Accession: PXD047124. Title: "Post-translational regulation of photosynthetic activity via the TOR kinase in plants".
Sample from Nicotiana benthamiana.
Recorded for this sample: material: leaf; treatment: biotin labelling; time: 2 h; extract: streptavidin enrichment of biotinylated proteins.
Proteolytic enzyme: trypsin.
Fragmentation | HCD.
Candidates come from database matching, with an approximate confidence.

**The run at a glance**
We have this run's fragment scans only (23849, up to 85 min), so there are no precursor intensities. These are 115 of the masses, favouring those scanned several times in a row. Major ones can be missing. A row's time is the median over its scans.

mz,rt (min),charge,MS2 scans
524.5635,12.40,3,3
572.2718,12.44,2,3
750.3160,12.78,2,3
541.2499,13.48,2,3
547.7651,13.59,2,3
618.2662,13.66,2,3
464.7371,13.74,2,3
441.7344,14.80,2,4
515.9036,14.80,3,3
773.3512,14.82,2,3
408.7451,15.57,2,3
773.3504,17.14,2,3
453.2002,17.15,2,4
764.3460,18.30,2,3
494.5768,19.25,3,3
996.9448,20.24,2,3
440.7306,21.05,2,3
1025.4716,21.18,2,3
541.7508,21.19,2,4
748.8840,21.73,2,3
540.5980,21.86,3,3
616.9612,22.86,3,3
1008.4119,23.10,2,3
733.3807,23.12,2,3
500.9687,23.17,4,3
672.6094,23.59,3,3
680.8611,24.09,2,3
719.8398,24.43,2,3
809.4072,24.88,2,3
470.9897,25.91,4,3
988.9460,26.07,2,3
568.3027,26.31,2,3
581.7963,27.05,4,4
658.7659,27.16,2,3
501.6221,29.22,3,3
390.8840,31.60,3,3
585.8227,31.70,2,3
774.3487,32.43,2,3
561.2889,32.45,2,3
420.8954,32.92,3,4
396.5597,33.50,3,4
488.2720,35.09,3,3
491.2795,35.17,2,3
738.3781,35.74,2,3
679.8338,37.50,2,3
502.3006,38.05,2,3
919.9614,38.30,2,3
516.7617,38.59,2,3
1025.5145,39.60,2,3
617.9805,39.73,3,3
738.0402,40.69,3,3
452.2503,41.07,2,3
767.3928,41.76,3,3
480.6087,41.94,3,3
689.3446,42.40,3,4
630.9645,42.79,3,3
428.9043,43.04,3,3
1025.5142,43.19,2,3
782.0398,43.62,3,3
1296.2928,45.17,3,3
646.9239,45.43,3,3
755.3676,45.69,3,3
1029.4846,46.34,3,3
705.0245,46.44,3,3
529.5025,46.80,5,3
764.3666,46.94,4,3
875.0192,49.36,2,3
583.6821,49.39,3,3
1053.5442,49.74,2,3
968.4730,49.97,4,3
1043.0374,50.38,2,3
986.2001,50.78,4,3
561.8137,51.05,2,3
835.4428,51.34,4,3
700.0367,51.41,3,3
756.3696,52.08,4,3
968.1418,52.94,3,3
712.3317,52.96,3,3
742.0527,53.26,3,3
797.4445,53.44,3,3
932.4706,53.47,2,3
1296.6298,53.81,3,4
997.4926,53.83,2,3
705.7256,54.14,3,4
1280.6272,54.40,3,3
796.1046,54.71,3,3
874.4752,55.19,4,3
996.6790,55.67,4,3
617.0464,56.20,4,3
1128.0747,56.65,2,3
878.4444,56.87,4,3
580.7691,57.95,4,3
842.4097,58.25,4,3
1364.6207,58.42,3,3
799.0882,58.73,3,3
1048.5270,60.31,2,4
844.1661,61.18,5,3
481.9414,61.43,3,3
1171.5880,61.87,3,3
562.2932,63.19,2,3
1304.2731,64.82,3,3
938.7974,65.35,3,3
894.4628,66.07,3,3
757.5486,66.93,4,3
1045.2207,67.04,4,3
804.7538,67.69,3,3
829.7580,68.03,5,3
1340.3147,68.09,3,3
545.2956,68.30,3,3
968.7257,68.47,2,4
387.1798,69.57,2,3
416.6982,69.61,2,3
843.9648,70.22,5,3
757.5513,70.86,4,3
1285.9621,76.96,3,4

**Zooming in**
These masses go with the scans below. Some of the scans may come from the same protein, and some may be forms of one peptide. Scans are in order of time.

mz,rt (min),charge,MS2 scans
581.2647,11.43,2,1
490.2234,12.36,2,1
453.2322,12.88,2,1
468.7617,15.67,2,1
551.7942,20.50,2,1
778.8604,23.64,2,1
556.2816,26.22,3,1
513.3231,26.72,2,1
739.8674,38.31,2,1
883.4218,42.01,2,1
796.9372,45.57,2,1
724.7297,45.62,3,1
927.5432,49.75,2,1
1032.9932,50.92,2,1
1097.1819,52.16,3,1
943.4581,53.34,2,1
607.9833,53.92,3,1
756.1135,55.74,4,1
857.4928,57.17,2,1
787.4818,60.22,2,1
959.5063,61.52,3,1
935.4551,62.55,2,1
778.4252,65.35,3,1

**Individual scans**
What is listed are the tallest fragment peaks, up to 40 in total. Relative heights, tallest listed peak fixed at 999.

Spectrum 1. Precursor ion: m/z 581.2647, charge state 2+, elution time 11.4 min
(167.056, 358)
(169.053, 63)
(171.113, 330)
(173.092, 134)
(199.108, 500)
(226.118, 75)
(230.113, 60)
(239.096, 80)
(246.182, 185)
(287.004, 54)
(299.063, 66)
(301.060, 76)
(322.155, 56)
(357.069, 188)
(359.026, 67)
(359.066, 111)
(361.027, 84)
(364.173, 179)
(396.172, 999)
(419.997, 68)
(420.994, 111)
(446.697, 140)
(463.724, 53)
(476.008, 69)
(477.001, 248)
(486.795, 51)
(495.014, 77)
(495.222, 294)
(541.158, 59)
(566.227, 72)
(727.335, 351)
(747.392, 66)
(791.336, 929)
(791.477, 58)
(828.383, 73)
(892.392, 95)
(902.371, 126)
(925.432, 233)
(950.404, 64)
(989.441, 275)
Peaks accounted for: y2 322.155; y4 566.227; y6 791.336; y6^2+ 396.172; y7 892.392; y7^2+ 446.697; y8 989.441; y8^2+ 495.222; b2 173.092; y6-CH4SO 727.335; y6-CH4SO^2+ 364.173; y7-CH4SO 828.383; internal-PT-CO 171.113; internal-PT 199.108; internal-PQ 226.118
Candidates, best first:
1. TAPTPQDEM[Oxidation]R	very strong, 99%

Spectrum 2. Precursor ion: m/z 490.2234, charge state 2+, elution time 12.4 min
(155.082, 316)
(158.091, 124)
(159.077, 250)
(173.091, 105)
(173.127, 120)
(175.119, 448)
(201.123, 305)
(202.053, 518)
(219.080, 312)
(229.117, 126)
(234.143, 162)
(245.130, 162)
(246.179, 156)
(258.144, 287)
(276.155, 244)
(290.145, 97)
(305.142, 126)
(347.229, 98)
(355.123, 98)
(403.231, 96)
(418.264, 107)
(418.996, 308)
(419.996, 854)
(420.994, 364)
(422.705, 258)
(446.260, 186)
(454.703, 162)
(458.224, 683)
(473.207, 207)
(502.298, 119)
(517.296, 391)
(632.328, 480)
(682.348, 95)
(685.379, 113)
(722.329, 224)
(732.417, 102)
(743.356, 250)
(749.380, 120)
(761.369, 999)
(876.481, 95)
Peaks accounted for: y2 276.155; y4 446.260; y5 517.296; y6 632.328; y7 761.369; y8^2+ 454.703; b2 219.080; y2-H2O 258.144; y7-H2O 743.356; y8-CH4SO^2+ 422.705; b2-CH4SO 155.082; p-CH4SO^2+ 458.224
Candidates, best first:
1. AM[Oxidation]EDAGLEK	very strong, 99%

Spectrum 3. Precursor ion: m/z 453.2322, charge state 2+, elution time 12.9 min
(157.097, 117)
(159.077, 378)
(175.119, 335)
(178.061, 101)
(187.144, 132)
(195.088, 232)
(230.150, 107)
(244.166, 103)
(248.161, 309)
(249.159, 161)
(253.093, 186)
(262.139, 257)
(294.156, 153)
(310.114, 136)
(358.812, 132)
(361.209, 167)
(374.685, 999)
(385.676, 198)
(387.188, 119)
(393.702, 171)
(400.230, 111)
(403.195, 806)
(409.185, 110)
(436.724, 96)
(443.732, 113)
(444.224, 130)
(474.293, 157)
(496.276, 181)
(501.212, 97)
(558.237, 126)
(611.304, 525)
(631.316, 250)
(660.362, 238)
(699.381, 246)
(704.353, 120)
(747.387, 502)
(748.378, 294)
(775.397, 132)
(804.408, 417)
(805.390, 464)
Peaks accounted for: y2 262.139; y3 361.209; y4 474.293; y6 660.362; y7 747.387; y8 804.408; b2 159.077; y8-H2O^2+ 393.702; p-H2O^2+ 444.224; internal-SGEL 387.188
Candidates, best first:
1. TGSGELVDK	very strong, 99%

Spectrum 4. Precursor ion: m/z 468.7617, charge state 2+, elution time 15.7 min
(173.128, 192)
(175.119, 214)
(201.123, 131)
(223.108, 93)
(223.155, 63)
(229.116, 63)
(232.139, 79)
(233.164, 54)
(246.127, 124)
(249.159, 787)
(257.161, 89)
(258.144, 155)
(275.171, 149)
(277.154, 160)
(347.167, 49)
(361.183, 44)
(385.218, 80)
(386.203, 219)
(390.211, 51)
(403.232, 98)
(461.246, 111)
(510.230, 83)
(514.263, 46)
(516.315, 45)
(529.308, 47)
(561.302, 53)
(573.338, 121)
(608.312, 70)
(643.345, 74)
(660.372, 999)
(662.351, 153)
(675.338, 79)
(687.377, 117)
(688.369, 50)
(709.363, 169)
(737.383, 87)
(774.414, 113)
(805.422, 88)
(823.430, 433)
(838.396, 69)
Peaks accounted for: y2 275.171; y3 403.232; y4 516.315; y5 573.338; y6 660.372; y7 823.430; b2 277.154; b6 662.351; y2-H2O 257.161; y2-NH3 258.144; y3-H2O 385.218; y3-NH3 386.203; y6-NH3 643.345; y7-H2O 805.422; a2 249.159
Candidates, best first:
1. IYSGLQQK	very strong, 99%

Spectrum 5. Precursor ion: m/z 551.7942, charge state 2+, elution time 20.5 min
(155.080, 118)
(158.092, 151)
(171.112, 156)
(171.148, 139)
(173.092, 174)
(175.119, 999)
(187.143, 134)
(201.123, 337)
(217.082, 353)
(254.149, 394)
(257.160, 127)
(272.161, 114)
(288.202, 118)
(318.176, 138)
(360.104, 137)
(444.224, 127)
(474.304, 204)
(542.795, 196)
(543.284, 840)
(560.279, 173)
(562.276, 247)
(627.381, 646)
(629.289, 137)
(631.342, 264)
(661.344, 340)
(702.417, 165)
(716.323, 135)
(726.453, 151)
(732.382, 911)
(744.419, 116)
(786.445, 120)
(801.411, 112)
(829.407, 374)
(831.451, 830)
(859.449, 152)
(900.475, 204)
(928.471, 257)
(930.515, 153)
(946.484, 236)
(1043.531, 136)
Peaks accounted for: y1 175.119; y4 474.304; y6 702.417; y7 831.451; y8 946.484; b5 629.289; b6 716.323; b7 829.407; b8 928.471; y1-NH3 158.092; y2-NH3 257.160; a7 801.411; a8 900.475; p-H2O^2+ 542.795; p-NH3^2+ 543.284; internal-SL 201.123; internal-ES 217.082
Candidates, best first:
1. RDEVESLVR	very strong, 99%

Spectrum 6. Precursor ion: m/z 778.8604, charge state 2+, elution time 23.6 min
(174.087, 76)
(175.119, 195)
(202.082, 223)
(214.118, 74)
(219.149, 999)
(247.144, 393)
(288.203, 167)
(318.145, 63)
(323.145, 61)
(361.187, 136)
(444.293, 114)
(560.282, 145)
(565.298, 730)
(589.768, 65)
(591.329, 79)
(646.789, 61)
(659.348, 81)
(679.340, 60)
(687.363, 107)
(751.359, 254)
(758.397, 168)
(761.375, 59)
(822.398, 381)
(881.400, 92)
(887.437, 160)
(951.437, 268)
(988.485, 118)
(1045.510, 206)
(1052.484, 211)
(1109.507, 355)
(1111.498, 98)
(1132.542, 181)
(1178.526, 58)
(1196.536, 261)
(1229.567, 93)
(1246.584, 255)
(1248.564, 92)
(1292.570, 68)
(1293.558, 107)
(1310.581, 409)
Peaks accounted for: y1 175.119; y2 288.203; y4 444.293; y5 591.329; y6 751.359; y7 822.398; y8 951.437; y9 1052.484; y10 1109.507; y11 1196.536; y12 1310.581; b2 247.144; b3 361.187; y6-CH4SO 687.363; y7-CH4SO 758.397; y8-CH4SO 887.437; y9-CH4SO 988.485; y10-CH4SO 1045.510; y11-CH4SO 1132.542; y11-H2O 1178.526; y11-H2O^2+ 589.768; y12-CH4SO 1246.584; y12-H2O 1292.570; y12-NH3 1293.558; y12-H2O^2+ 646.789; a2 219.149; internal-NS-CO 174.087; internal-NS 202.082; internal-VN 214.118
Candidates, best first:
1. FVNSGTEAC[Carbamidomethyl]M[Oxidation]GVLR	very strong, 99%

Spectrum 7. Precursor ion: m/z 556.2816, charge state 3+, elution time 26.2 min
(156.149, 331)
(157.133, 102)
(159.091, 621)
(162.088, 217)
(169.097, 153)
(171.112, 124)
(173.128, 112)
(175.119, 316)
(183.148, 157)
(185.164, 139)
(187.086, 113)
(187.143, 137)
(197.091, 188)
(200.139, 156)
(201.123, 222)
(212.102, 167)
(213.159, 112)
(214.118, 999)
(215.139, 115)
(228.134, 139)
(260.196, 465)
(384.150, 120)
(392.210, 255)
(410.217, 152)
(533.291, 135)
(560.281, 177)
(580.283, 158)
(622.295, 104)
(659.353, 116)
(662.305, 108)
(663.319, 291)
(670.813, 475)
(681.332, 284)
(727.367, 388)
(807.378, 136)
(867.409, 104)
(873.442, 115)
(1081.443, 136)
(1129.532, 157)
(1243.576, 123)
Peaks accounted for: y2 260.196; y5 533.291; y7 727.367; y11 1129.532; y12 1243.576; y12^2+ 622.295; y13^2+ 670.813; b2 214.118; y13-NH3^2+ 662.305; b2-NH3 197.091; internal-PNGD 384.150
Candidates, best first:
1. VNLPNGDMVGHTGDIK	strong, 90%

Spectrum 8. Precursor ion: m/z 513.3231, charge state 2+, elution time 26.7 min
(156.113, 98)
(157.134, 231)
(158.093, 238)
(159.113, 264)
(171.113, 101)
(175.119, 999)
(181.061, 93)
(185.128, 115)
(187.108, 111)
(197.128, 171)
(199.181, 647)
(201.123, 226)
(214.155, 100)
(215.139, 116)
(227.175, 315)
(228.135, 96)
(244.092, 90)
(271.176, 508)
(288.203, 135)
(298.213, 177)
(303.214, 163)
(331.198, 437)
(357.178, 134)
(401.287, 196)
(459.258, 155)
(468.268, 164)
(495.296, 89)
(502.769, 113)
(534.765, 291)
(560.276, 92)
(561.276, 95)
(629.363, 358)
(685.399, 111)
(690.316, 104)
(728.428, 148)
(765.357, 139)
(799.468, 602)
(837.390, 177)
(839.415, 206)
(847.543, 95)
Peaks accounted for: y3 331.198; y5 459.258; y7 629.363; y8 728.428; y9 799.468; b2 227.175; b3 298.213; a2 199.181; internal-AVG 228.135
Candidates, best first:
1. LIAVGIGAPSK	very strong, 99%

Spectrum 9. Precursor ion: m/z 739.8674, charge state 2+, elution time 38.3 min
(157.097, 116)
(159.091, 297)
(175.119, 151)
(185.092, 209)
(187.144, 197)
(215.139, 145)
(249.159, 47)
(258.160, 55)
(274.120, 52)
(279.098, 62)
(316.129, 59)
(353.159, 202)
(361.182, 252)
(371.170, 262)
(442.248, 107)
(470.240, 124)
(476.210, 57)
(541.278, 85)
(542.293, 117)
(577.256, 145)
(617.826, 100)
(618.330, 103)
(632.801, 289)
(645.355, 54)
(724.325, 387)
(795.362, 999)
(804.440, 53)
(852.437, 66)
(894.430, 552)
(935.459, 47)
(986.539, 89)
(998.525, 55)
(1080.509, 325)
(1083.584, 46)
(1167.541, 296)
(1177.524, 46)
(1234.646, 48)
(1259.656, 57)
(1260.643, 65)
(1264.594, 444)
Peaks accounted for: y1 175.119; y3 361.182; y4 476.210; y5 577.256; y6 724.325; y7 795.362; y8 894.430; y9 1080.509; y10 1167.541; y11 1264.594; y11^2+ 632.801; b2 215.139; a2 187.144; internal-PS-CO 157.097; internal-PS 185.092; internal-SW 274.120; internal-PSW-H2O 353.159; internal-PSW 371.170; internal-PSWV 470.240; internal-PSWVA 541.278; immonium W 159.091
Candidates, best first:
1. ITPSWVAFTDGER	very strong, 99%

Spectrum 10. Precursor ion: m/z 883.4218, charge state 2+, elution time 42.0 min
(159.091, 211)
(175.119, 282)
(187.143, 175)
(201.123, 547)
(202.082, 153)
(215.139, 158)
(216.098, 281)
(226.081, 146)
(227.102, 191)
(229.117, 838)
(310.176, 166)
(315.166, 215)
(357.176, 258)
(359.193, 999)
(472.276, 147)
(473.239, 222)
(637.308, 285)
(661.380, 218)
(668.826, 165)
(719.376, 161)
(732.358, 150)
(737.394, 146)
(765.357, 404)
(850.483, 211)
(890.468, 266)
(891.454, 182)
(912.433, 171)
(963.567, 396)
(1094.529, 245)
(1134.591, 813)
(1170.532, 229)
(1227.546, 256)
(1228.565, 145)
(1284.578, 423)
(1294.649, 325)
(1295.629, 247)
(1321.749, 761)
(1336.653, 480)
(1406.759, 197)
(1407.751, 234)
Peaks accounted for: y2 310.176; y3 473.239; y5 719.376; y10 1336.653; y10^2+ 668.826; b2 229.117; a2 201.123; a3 315.166
Candidates, best first:
1. VENSPEDYIFVYYK	strong, 90%

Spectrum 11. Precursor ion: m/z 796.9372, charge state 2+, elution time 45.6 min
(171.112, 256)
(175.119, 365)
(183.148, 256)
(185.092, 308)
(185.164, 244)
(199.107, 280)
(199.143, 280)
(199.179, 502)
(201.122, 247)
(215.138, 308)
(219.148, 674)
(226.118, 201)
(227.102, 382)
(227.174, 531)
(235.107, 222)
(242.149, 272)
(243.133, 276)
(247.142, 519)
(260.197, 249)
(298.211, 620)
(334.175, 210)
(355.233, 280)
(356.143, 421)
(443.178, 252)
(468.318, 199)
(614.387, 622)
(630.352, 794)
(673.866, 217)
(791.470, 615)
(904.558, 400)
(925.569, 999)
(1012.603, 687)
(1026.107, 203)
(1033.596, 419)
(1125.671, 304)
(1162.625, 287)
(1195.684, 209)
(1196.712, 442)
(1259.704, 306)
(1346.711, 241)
Peaks accounted for: y2 260.197; y7 791.470; y8 904.558; y9 1033.596; y10 1162.625; y11 1259.704; y11^2+ 630.352; y12 1346.711; y12^2+ 673.866; b2 247.142; b3 334.175; a2 219.148; internal-PEE 356.143; internal-SPEE 443.178
Candidates, best first:
1. VFSPEEISAM[Oxidation]ILIK	very strong, 99%

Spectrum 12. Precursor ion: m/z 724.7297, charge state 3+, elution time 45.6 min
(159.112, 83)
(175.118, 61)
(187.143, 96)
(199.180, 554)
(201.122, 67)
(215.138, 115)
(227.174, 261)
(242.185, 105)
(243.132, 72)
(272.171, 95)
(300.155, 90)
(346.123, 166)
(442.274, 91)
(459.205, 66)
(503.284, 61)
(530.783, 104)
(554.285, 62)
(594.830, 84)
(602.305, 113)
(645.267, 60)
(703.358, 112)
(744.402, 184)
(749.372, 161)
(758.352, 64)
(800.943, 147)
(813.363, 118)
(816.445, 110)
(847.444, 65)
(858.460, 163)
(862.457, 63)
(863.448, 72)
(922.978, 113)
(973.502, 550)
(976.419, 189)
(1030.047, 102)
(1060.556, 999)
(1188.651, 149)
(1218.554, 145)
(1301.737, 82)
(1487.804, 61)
Peaks accounted for: y1 175.118; y2 272.171; y4 442.274; y5 602.305; y6 749.372; y7 862.457; y9 1060.556; y9^2+ 530.783; y10 1188.651; y10^2+ 594.830; y11 1301.737; y13 1487.804; y13^2+ 744.402; y14^2+ 800.943; y15^2+ 858.460; y16^2+ 922.978; y17^2+ 973.502; y18^2+ 1030.047; b2 227.174; b5-H2O 554.285; a2 199.180; internal-LT-CO 187.143; internal-LT 215.138; internal-LK 242.185; internal-EL 243.132; internal-IGE 300.155; internal-TED 346.123; internal-LTED 459.205
Candidates, best first:
1. LLTEDIGELKPTIFC[Carbamidomethyl]AVPR	very strong, 99%

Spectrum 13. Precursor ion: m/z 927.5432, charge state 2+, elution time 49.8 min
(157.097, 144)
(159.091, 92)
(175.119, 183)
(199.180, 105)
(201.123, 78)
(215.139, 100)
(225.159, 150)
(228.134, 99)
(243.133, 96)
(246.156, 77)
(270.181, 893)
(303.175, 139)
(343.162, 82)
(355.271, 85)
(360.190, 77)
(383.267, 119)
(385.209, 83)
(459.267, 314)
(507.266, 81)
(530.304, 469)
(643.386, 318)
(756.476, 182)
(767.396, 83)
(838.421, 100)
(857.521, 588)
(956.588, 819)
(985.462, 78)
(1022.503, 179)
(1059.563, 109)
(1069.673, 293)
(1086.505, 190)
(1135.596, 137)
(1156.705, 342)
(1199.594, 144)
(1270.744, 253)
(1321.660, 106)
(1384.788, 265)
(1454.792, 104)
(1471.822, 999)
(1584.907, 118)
Peaks accounted for: y1 175.119; y2 303.175; y4 459.267; y5 530.304; y6 643.386; y7 756.476; y8 857.521; y9 956.588; y10 1069.673; y11 1156.705; y12 1270.744; y13 1384.788; y14 1471.822; y15 1584.907; b2 157.097; b3 270.181; b4 383.267; y14-NH3 1454.792; a4 355.271; internal-IS 201.123; internal-TL 215.139; internal-VQ 228.134
Candidates, best first:
1. GVLISNNSIVTLIAGVQR	very strong, 99%

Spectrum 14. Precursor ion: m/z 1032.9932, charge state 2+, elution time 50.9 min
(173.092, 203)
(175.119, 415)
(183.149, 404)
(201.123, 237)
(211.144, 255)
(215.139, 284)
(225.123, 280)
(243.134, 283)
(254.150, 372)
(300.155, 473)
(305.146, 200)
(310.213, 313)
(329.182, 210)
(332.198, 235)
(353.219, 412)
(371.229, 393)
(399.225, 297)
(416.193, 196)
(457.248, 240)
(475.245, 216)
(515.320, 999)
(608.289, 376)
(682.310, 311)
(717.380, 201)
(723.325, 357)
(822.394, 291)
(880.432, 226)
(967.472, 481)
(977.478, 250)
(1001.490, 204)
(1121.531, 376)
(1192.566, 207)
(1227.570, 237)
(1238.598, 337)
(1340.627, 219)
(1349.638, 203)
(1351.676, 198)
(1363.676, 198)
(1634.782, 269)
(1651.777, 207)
Peaks accounted for: y1 175.119; y3 475.245; y6 822.394; y9 1121.531; y11 1363.676; y14 1651.777
Candidates, best first:
1. NAGGLSNSELADIFAEWNR at M+1	moderate, 75%

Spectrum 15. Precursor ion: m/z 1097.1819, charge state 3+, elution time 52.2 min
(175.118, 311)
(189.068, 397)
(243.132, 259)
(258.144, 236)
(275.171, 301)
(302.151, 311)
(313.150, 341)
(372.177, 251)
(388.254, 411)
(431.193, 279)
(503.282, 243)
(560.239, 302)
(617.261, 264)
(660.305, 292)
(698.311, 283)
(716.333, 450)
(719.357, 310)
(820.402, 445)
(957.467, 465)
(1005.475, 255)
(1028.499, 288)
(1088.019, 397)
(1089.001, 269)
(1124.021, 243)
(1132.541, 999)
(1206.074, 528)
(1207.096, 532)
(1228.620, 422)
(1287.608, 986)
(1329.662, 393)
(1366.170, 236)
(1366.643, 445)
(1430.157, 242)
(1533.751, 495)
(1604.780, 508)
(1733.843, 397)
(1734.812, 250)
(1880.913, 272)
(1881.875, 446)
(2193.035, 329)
Peaks accounted for: y2 275.171; y3 388.254; y4 503.282; y6 719.357; y7 820.402; y8 957.467; y9 1028.499; y11 1228.620; y12 1329.662; y14 1533.751; y15 1604.780; y16 1733.843; y17 1880.913; y20 2193.035; y21^2+ 1132.541; y22^2+ 1206.074; y23^2+ 1287.608; y26^2+ 1430.157; b2 189.068; b3 302.151; b4 431.193; b5 560.239; b6 617.261; b7 716.333; y2-NH3 258.144; y20-H2O^2+ 1088.019; y21-NH3^2+ 1124.021; b7-H2O 698.311; internal-LE 243.132; internal-PSQ 313.150; internal-LEE 372.177
Candidates, best first:
1. GMLEEGVYFAPSQFEAGFTSLAHTSEDIQK	very strong, 99%

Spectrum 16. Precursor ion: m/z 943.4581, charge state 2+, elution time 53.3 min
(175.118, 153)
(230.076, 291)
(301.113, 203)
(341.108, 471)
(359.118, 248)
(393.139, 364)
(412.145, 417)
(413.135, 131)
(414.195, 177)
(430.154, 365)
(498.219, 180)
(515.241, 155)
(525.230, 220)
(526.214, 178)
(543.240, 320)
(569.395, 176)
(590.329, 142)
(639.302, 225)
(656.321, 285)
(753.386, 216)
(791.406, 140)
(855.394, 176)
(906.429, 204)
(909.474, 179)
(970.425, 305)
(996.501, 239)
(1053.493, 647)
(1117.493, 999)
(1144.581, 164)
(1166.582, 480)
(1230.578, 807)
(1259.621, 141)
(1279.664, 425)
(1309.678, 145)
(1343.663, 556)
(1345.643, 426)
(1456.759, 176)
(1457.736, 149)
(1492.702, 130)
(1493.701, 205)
Peaks accounted for: y1 175.118; y7 855.394; y8 970.425; y9 1117.493; y10 1230.578; y11 1343.663; y12 1456.759; b3 359.118; b4 430.154; b5 543.240; b6 656.321; b11 1259.621; y7-CH4SO 791.406; y8-CH4SO 906.429; y9-CH4SO 1053.493; y10-CH4SO 1166.582; y11-CH4SO 1279.664; b3-H2O 341.108; b4-H2O 412.145; b5-H2O 525.230; b5-NH3 526.214; b6-NH3 639.302; a5 515.241; internal-ND 230.076; internal-NDA 301.113; internal-NDAL 414.195
Candidates, best first:
1. ENDALLIFDEVM[Oxidation]TGFR	very strong, 99%

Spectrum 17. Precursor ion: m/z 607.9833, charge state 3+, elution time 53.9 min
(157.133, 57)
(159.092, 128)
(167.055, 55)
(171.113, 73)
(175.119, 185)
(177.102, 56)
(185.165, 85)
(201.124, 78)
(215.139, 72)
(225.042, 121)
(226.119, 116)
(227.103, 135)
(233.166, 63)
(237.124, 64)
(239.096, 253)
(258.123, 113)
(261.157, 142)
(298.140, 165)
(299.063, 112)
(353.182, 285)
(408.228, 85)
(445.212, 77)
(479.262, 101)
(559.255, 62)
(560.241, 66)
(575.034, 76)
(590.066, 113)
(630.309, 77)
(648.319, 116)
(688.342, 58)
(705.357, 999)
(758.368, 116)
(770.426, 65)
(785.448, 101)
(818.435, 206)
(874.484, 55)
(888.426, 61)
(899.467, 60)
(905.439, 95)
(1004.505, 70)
Peaks accounted for: y2 261.157; y3 408.228; y4 479.262; y6 705.357; y6^2+ 353.182; y7 818.435; b2 258.123; b6 630.309; b8 758.368; b9 905.439; b10 1004.505; internal-LG 171.113; internal-PE 227.103; internal-PEA 298.140; internal-PEAF 445.212; internal-PEAFN 559.255; immonium W 159.092
Candidates, best first:
1. WAMLGAAGFVIPEAFNK	very strong, 99%

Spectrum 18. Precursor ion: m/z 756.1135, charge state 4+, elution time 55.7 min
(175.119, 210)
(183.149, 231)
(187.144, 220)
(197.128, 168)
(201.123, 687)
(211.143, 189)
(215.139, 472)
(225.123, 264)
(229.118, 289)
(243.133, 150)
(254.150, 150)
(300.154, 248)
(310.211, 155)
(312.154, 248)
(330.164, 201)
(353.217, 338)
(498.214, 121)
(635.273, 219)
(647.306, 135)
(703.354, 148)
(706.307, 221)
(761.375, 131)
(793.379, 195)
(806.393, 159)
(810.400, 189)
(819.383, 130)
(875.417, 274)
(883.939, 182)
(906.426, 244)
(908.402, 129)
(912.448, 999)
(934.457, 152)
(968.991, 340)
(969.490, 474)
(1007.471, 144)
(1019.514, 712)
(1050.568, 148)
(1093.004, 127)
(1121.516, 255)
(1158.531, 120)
Peaks accounted for: no assignments
Candidates, best first: unknown
Several fragments fit a peptide of similar m/z: ELGVPIVMHDYLTGGFTANTSLAHYC[Carbamidomethyl]R [z=4] - y1 175.119; b2 243.133; b3 300.154; y3 498.214; y4 635.273; y5 706.307; y7 906.426; y8 1007.471; y9 1121.516

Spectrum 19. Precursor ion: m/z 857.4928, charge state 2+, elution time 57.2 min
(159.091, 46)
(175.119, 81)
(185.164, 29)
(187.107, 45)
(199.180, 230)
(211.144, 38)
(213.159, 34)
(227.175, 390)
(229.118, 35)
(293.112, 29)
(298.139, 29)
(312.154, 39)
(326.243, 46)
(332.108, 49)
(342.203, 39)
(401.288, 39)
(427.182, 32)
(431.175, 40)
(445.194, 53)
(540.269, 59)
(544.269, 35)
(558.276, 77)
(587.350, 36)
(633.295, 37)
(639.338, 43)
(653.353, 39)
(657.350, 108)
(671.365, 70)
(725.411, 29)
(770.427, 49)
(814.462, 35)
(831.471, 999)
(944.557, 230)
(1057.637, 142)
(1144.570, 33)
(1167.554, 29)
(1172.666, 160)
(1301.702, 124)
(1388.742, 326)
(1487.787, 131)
Peaks accounted for: y1 175.119; y3 401.288; y5 587.350; y7 831.471; y8 944.557; y9 1057.637; y10 1172.666; y11 1301.702; y12 1388.742; b2 227.175; b3 326.243; b6 657.350; b7 770.427; b6-H2O 639.338; a2 199.180; internal-LV-CO 185.164; internal-VS 187.107; internal-LP 211.144; internal-LV 213.159; internal-DL 229.118; internal-SED 332.108; internal-DLL 342.203; internal-VSED 431.175; internal-SEDL 445.194
Candidates, best first:
1. LLVSEDLLPFGELLR	very strong, 99%

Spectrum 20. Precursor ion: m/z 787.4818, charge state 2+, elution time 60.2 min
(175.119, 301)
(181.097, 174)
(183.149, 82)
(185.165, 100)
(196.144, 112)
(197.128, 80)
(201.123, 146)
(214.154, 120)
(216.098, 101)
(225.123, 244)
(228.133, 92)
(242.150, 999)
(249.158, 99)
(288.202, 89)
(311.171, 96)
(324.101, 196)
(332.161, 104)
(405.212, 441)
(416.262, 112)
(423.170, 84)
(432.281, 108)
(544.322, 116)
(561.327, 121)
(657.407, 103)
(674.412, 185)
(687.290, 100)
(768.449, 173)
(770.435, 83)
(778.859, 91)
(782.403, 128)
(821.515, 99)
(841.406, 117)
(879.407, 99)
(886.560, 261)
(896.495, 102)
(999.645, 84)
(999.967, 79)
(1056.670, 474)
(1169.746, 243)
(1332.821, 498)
Peaks accounted for: y4 432.281; y5 561.327; y6 674.412; y8 886.560; y9 999.645; y10 1056.670; y11 1169.746; y12 1332.821; b2 242.150; b3 405.212; y2-NH3 201.123; b2-NH3 225.123; b7-NH3 770.435; a2 214.154
Candidates, best first:
1. IQYLGLVLLETIAK	very strong, 99%

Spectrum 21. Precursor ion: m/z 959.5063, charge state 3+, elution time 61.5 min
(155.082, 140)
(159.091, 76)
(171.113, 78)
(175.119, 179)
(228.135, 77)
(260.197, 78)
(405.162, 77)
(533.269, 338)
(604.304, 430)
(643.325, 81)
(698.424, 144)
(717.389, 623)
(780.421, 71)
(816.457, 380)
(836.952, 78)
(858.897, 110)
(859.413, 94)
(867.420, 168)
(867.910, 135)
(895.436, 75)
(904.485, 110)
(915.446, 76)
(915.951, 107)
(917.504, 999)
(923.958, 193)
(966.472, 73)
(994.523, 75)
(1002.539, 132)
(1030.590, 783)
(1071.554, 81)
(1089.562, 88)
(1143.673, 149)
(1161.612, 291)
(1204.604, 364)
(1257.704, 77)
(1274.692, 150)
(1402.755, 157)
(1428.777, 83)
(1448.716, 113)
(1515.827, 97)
Peaks accounted for: y1 175.119; y5 533.269; y6 604.304; y7 717.389; y8 816.457; y9 917.504; y10 1030.590; y11 1143.673; y12 1257.704; y14 1428.777; y16^2+ 836.952; y19^2+ 994.523; b2 155.082; b10 1002.539; b11 1089.562; b12 1204.604; b14 1448.716; b17^2+ 867.420; b18^2+ 923.958; b11-H2O 1071.554; b17-NH3^2+ 858.897; b18-NH3^2+ 915.446; internal-NL 228.135; b18-NH3^2+ 13C 915.951
Candidates, best first:
1. GPVENLAAHLSDPFGNNLLTVIAGTAER	very strong, 99%

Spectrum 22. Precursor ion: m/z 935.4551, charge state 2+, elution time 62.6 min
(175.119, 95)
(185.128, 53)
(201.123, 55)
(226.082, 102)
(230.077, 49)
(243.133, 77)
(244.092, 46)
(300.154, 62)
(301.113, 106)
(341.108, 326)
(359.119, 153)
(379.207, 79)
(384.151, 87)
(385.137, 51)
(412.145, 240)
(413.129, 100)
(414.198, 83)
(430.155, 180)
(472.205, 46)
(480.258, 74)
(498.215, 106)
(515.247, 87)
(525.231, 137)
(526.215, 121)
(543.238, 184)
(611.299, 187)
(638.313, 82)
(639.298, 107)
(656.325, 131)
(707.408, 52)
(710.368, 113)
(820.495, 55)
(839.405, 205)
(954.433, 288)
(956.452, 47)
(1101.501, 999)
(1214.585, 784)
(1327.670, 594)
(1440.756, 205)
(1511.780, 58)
Compared with scan 16, the neutral mass is about 16.01 Da lighter. Shared peaks include scan 16's b3, b4, b5, b6 and y1. Moved by the same mass: scan 16's y7 to 839.405, y8 to 954.433, y9 to 1101.501, y10 to 1214.585, y11 to 1327.670.
Peaks accounted for: y1 175.119; y3 379.207; y4 480.258; y5 611.299; y6 710.368; y7 839.405; y8 954.433; y9 1101.501; y10 1214.585; y11 1327.670; y12 1440.756; y13 1511.780; b2 244.092; b3 359.119; b4 430.155; b5 543.238; b6 656.325; b2-H2O 226.082; b3-H2O 341.108; b4-H2O 412.145; b4-NH3 413.129; b5-H2O 525.231; b5-NH3 526.215; b6-H2O 638.313; b6-NH3 639.298; a5 515.247; internal-AL 185.128; internal-ND 230.077; internal-DAL 300.154; internal-NDA 301.113; internal-NDAL 414.198
Candidates, best first:
1. ENDALLIFDEVMTGFR	very strong, 99%

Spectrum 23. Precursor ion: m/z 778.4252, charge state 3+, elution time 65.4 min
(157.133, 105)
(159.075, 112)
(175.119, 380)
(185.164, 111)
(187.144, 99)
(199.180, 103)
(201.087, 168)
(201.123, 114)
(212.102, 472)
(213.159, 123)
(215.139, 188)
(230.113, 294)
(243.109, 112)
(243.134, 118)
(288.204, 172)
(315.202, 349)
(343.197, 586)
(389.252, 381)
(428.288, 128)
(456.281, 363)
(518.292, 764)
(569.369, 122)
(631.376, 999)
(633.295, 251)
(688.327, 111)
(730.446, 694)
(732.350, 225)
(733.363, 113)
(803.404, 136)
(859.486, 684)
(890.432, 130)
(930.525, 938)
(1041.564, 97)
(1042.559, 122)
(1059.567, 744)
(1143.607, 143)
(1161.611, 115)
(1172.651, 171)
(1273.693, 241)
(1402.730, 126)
Peaks accounted for: y1 175.119; y2 288.204; y4 518.292; y5 631.376; y6 730.446; y7 859.486; y8 930.525; y9 1059.567; y10 1172.651; y11 1273.693; y12 1402.730; b2 159.075; b3 230.113; b4 343.197; b5 456.281; b6 569.369; b11 1161.611; y9-H2O 1041.564; b3-H2O 212.102; b10-H2O 1042.559; b11-H2O 1143.607; a4 315.202; a5 428.288; internal-VL-CO 185.164; internal-TL-CO 187.144; internal-EA 201.087; internal-SL 201.123; internal-VL 213.159; internal-TL 215.139; internal-LE 243.134
Candidates, best first:
1. ASAIILNTFETLEAEVLE[Methyl]SLR	weak, 40%

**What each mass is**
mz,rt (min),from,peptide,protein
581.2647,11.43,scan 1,TAPTPQDEM[Oxidation]R,PPC
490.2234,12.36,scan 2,AM[Oxidation]EDAGLEK,BIP5
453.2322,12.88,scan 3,TGSGELVDK,"6-phosphogluconate dehydrogenase, decarboxylating (A0A1S3YKL6)"
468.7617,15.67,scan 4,IYSGLQQK,Long-chain-fatty-acid--CoA ligase (A0A1U7WKG5)
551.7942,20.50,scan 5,RDEVESLVR,Glycosyltransferase (A0A1U7WM64)
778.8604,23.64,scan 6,FVNSGTEAC[Carbamidomethyl]M[Oxidation]GVLR,GSA
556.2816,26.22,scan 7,VNLPNGDMVGHTGDIK,"2,3-bisphosphoglycerate-independent phosphoglycerate mutase (P35494)"
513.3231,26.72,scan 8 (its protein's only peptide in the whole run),LIAVGIGAPSK,Prostamide/prostaglandin F synthase (A0A1U7VXQ2) (rests on one peptide)
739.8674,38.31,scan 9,ITPSWVAFTDGER,BIP5 (or a close relative)
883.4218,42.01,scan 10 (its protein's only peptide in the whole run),VENSPEDYIFVYYK,VDE1 (rests on one peptide)
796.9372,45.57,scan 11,VFSPEEISAM[Oxidation]ILIK,a variant or close relative of BIP5
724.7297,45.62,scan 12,LLTEDIGELKPTIFC[Carbamidomethyl]AVPR,Long-chain-fatty-acid--CoA ligase (A0A1U7WKG5)
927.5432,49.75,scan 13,GVLISNNSIVTLIAGVQR,Long-chain-fatty-acid--CoA ligase (A0A1U7WKG5)
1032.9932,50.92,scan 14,NAGGLSNSELADIFAEWNR at M+1 (uncertain),"6-phosphogluconate dehydrogenase, decarboxylating (A0A1S3YKL6), if the peptide is right"
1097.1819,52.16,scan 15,GMLEEGVYFAPSQFEAGFTSLAHTSEDIQK,GSA
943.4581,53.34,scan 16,ENDALLIFDEVM[Oxidation]TGFR,GSA
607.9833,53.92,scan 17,WAMLGAAGFVIPEAFNK,"Chlorophyll a-b binding protein, chloroplastic (A0A1U7WVM1)"
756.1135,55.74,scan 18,unknown,-
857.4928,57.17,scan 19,LLVSEDLLPFGELLR,PPC
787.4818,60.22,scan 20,IQYLGLVLLETIAK,TOM1-like protein 2 (A0A1U7XEV1)
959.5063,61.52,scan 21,GPVENLAAHLSDPFGNNLLTVIAGTAER,"Chlorophyll a-b binding protein, chloroplastic (A0A1U7WVM1)"
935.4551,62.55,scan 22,ENDALLIFDEVMTGFR,GSA
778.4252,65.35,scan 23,ASAIILNTFETLEAEVLE[Methyl]SLR (only a guess),"Glycosyltransferase (A0A1U7WM64), if the peptide is right"

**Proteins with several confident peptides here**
- Scans 1 and 19: 2 peptides of Phosphoenolpyruvate carboxylase (PPC, P27154, Nicotiana tabacum). These scans cover residues 228-237 and 841-855 of its 964 residues.
- Scans 2, 9 and 11: 3 peptides of Luminal-binding protein 5 (BIP5, Q03685, Nicotiana tabacum) or of its close relatives.
- Scans 4, 12 and 13: 3 peptides of Long-chain-fatty-acid--CoA ligase (LOC104229500, A0A1U7WKG5, Nicotiana sylvestris). These scans cover residues 239-256, 305-323 and 328-335 of its 657 residues.
- Scans 6, 15, 16 and 22: 3 peptides of Glutamate-1-semialdehyde 2,1-aminomutase, chloroplastic (GSA, P31593, Nicotiana tabacum). These scans cover residues 164-177, 282-297 and 437-466 of its 478 residues.
- Scans 17 and 21: 2 peptides of Chlorophyll a-b binding protein, chloroplastic (LOC104230300, A0A1U7WVM1, Nicotiana sylvestris). These scans cover residues 125-141 and 254-281 of its 285 residues.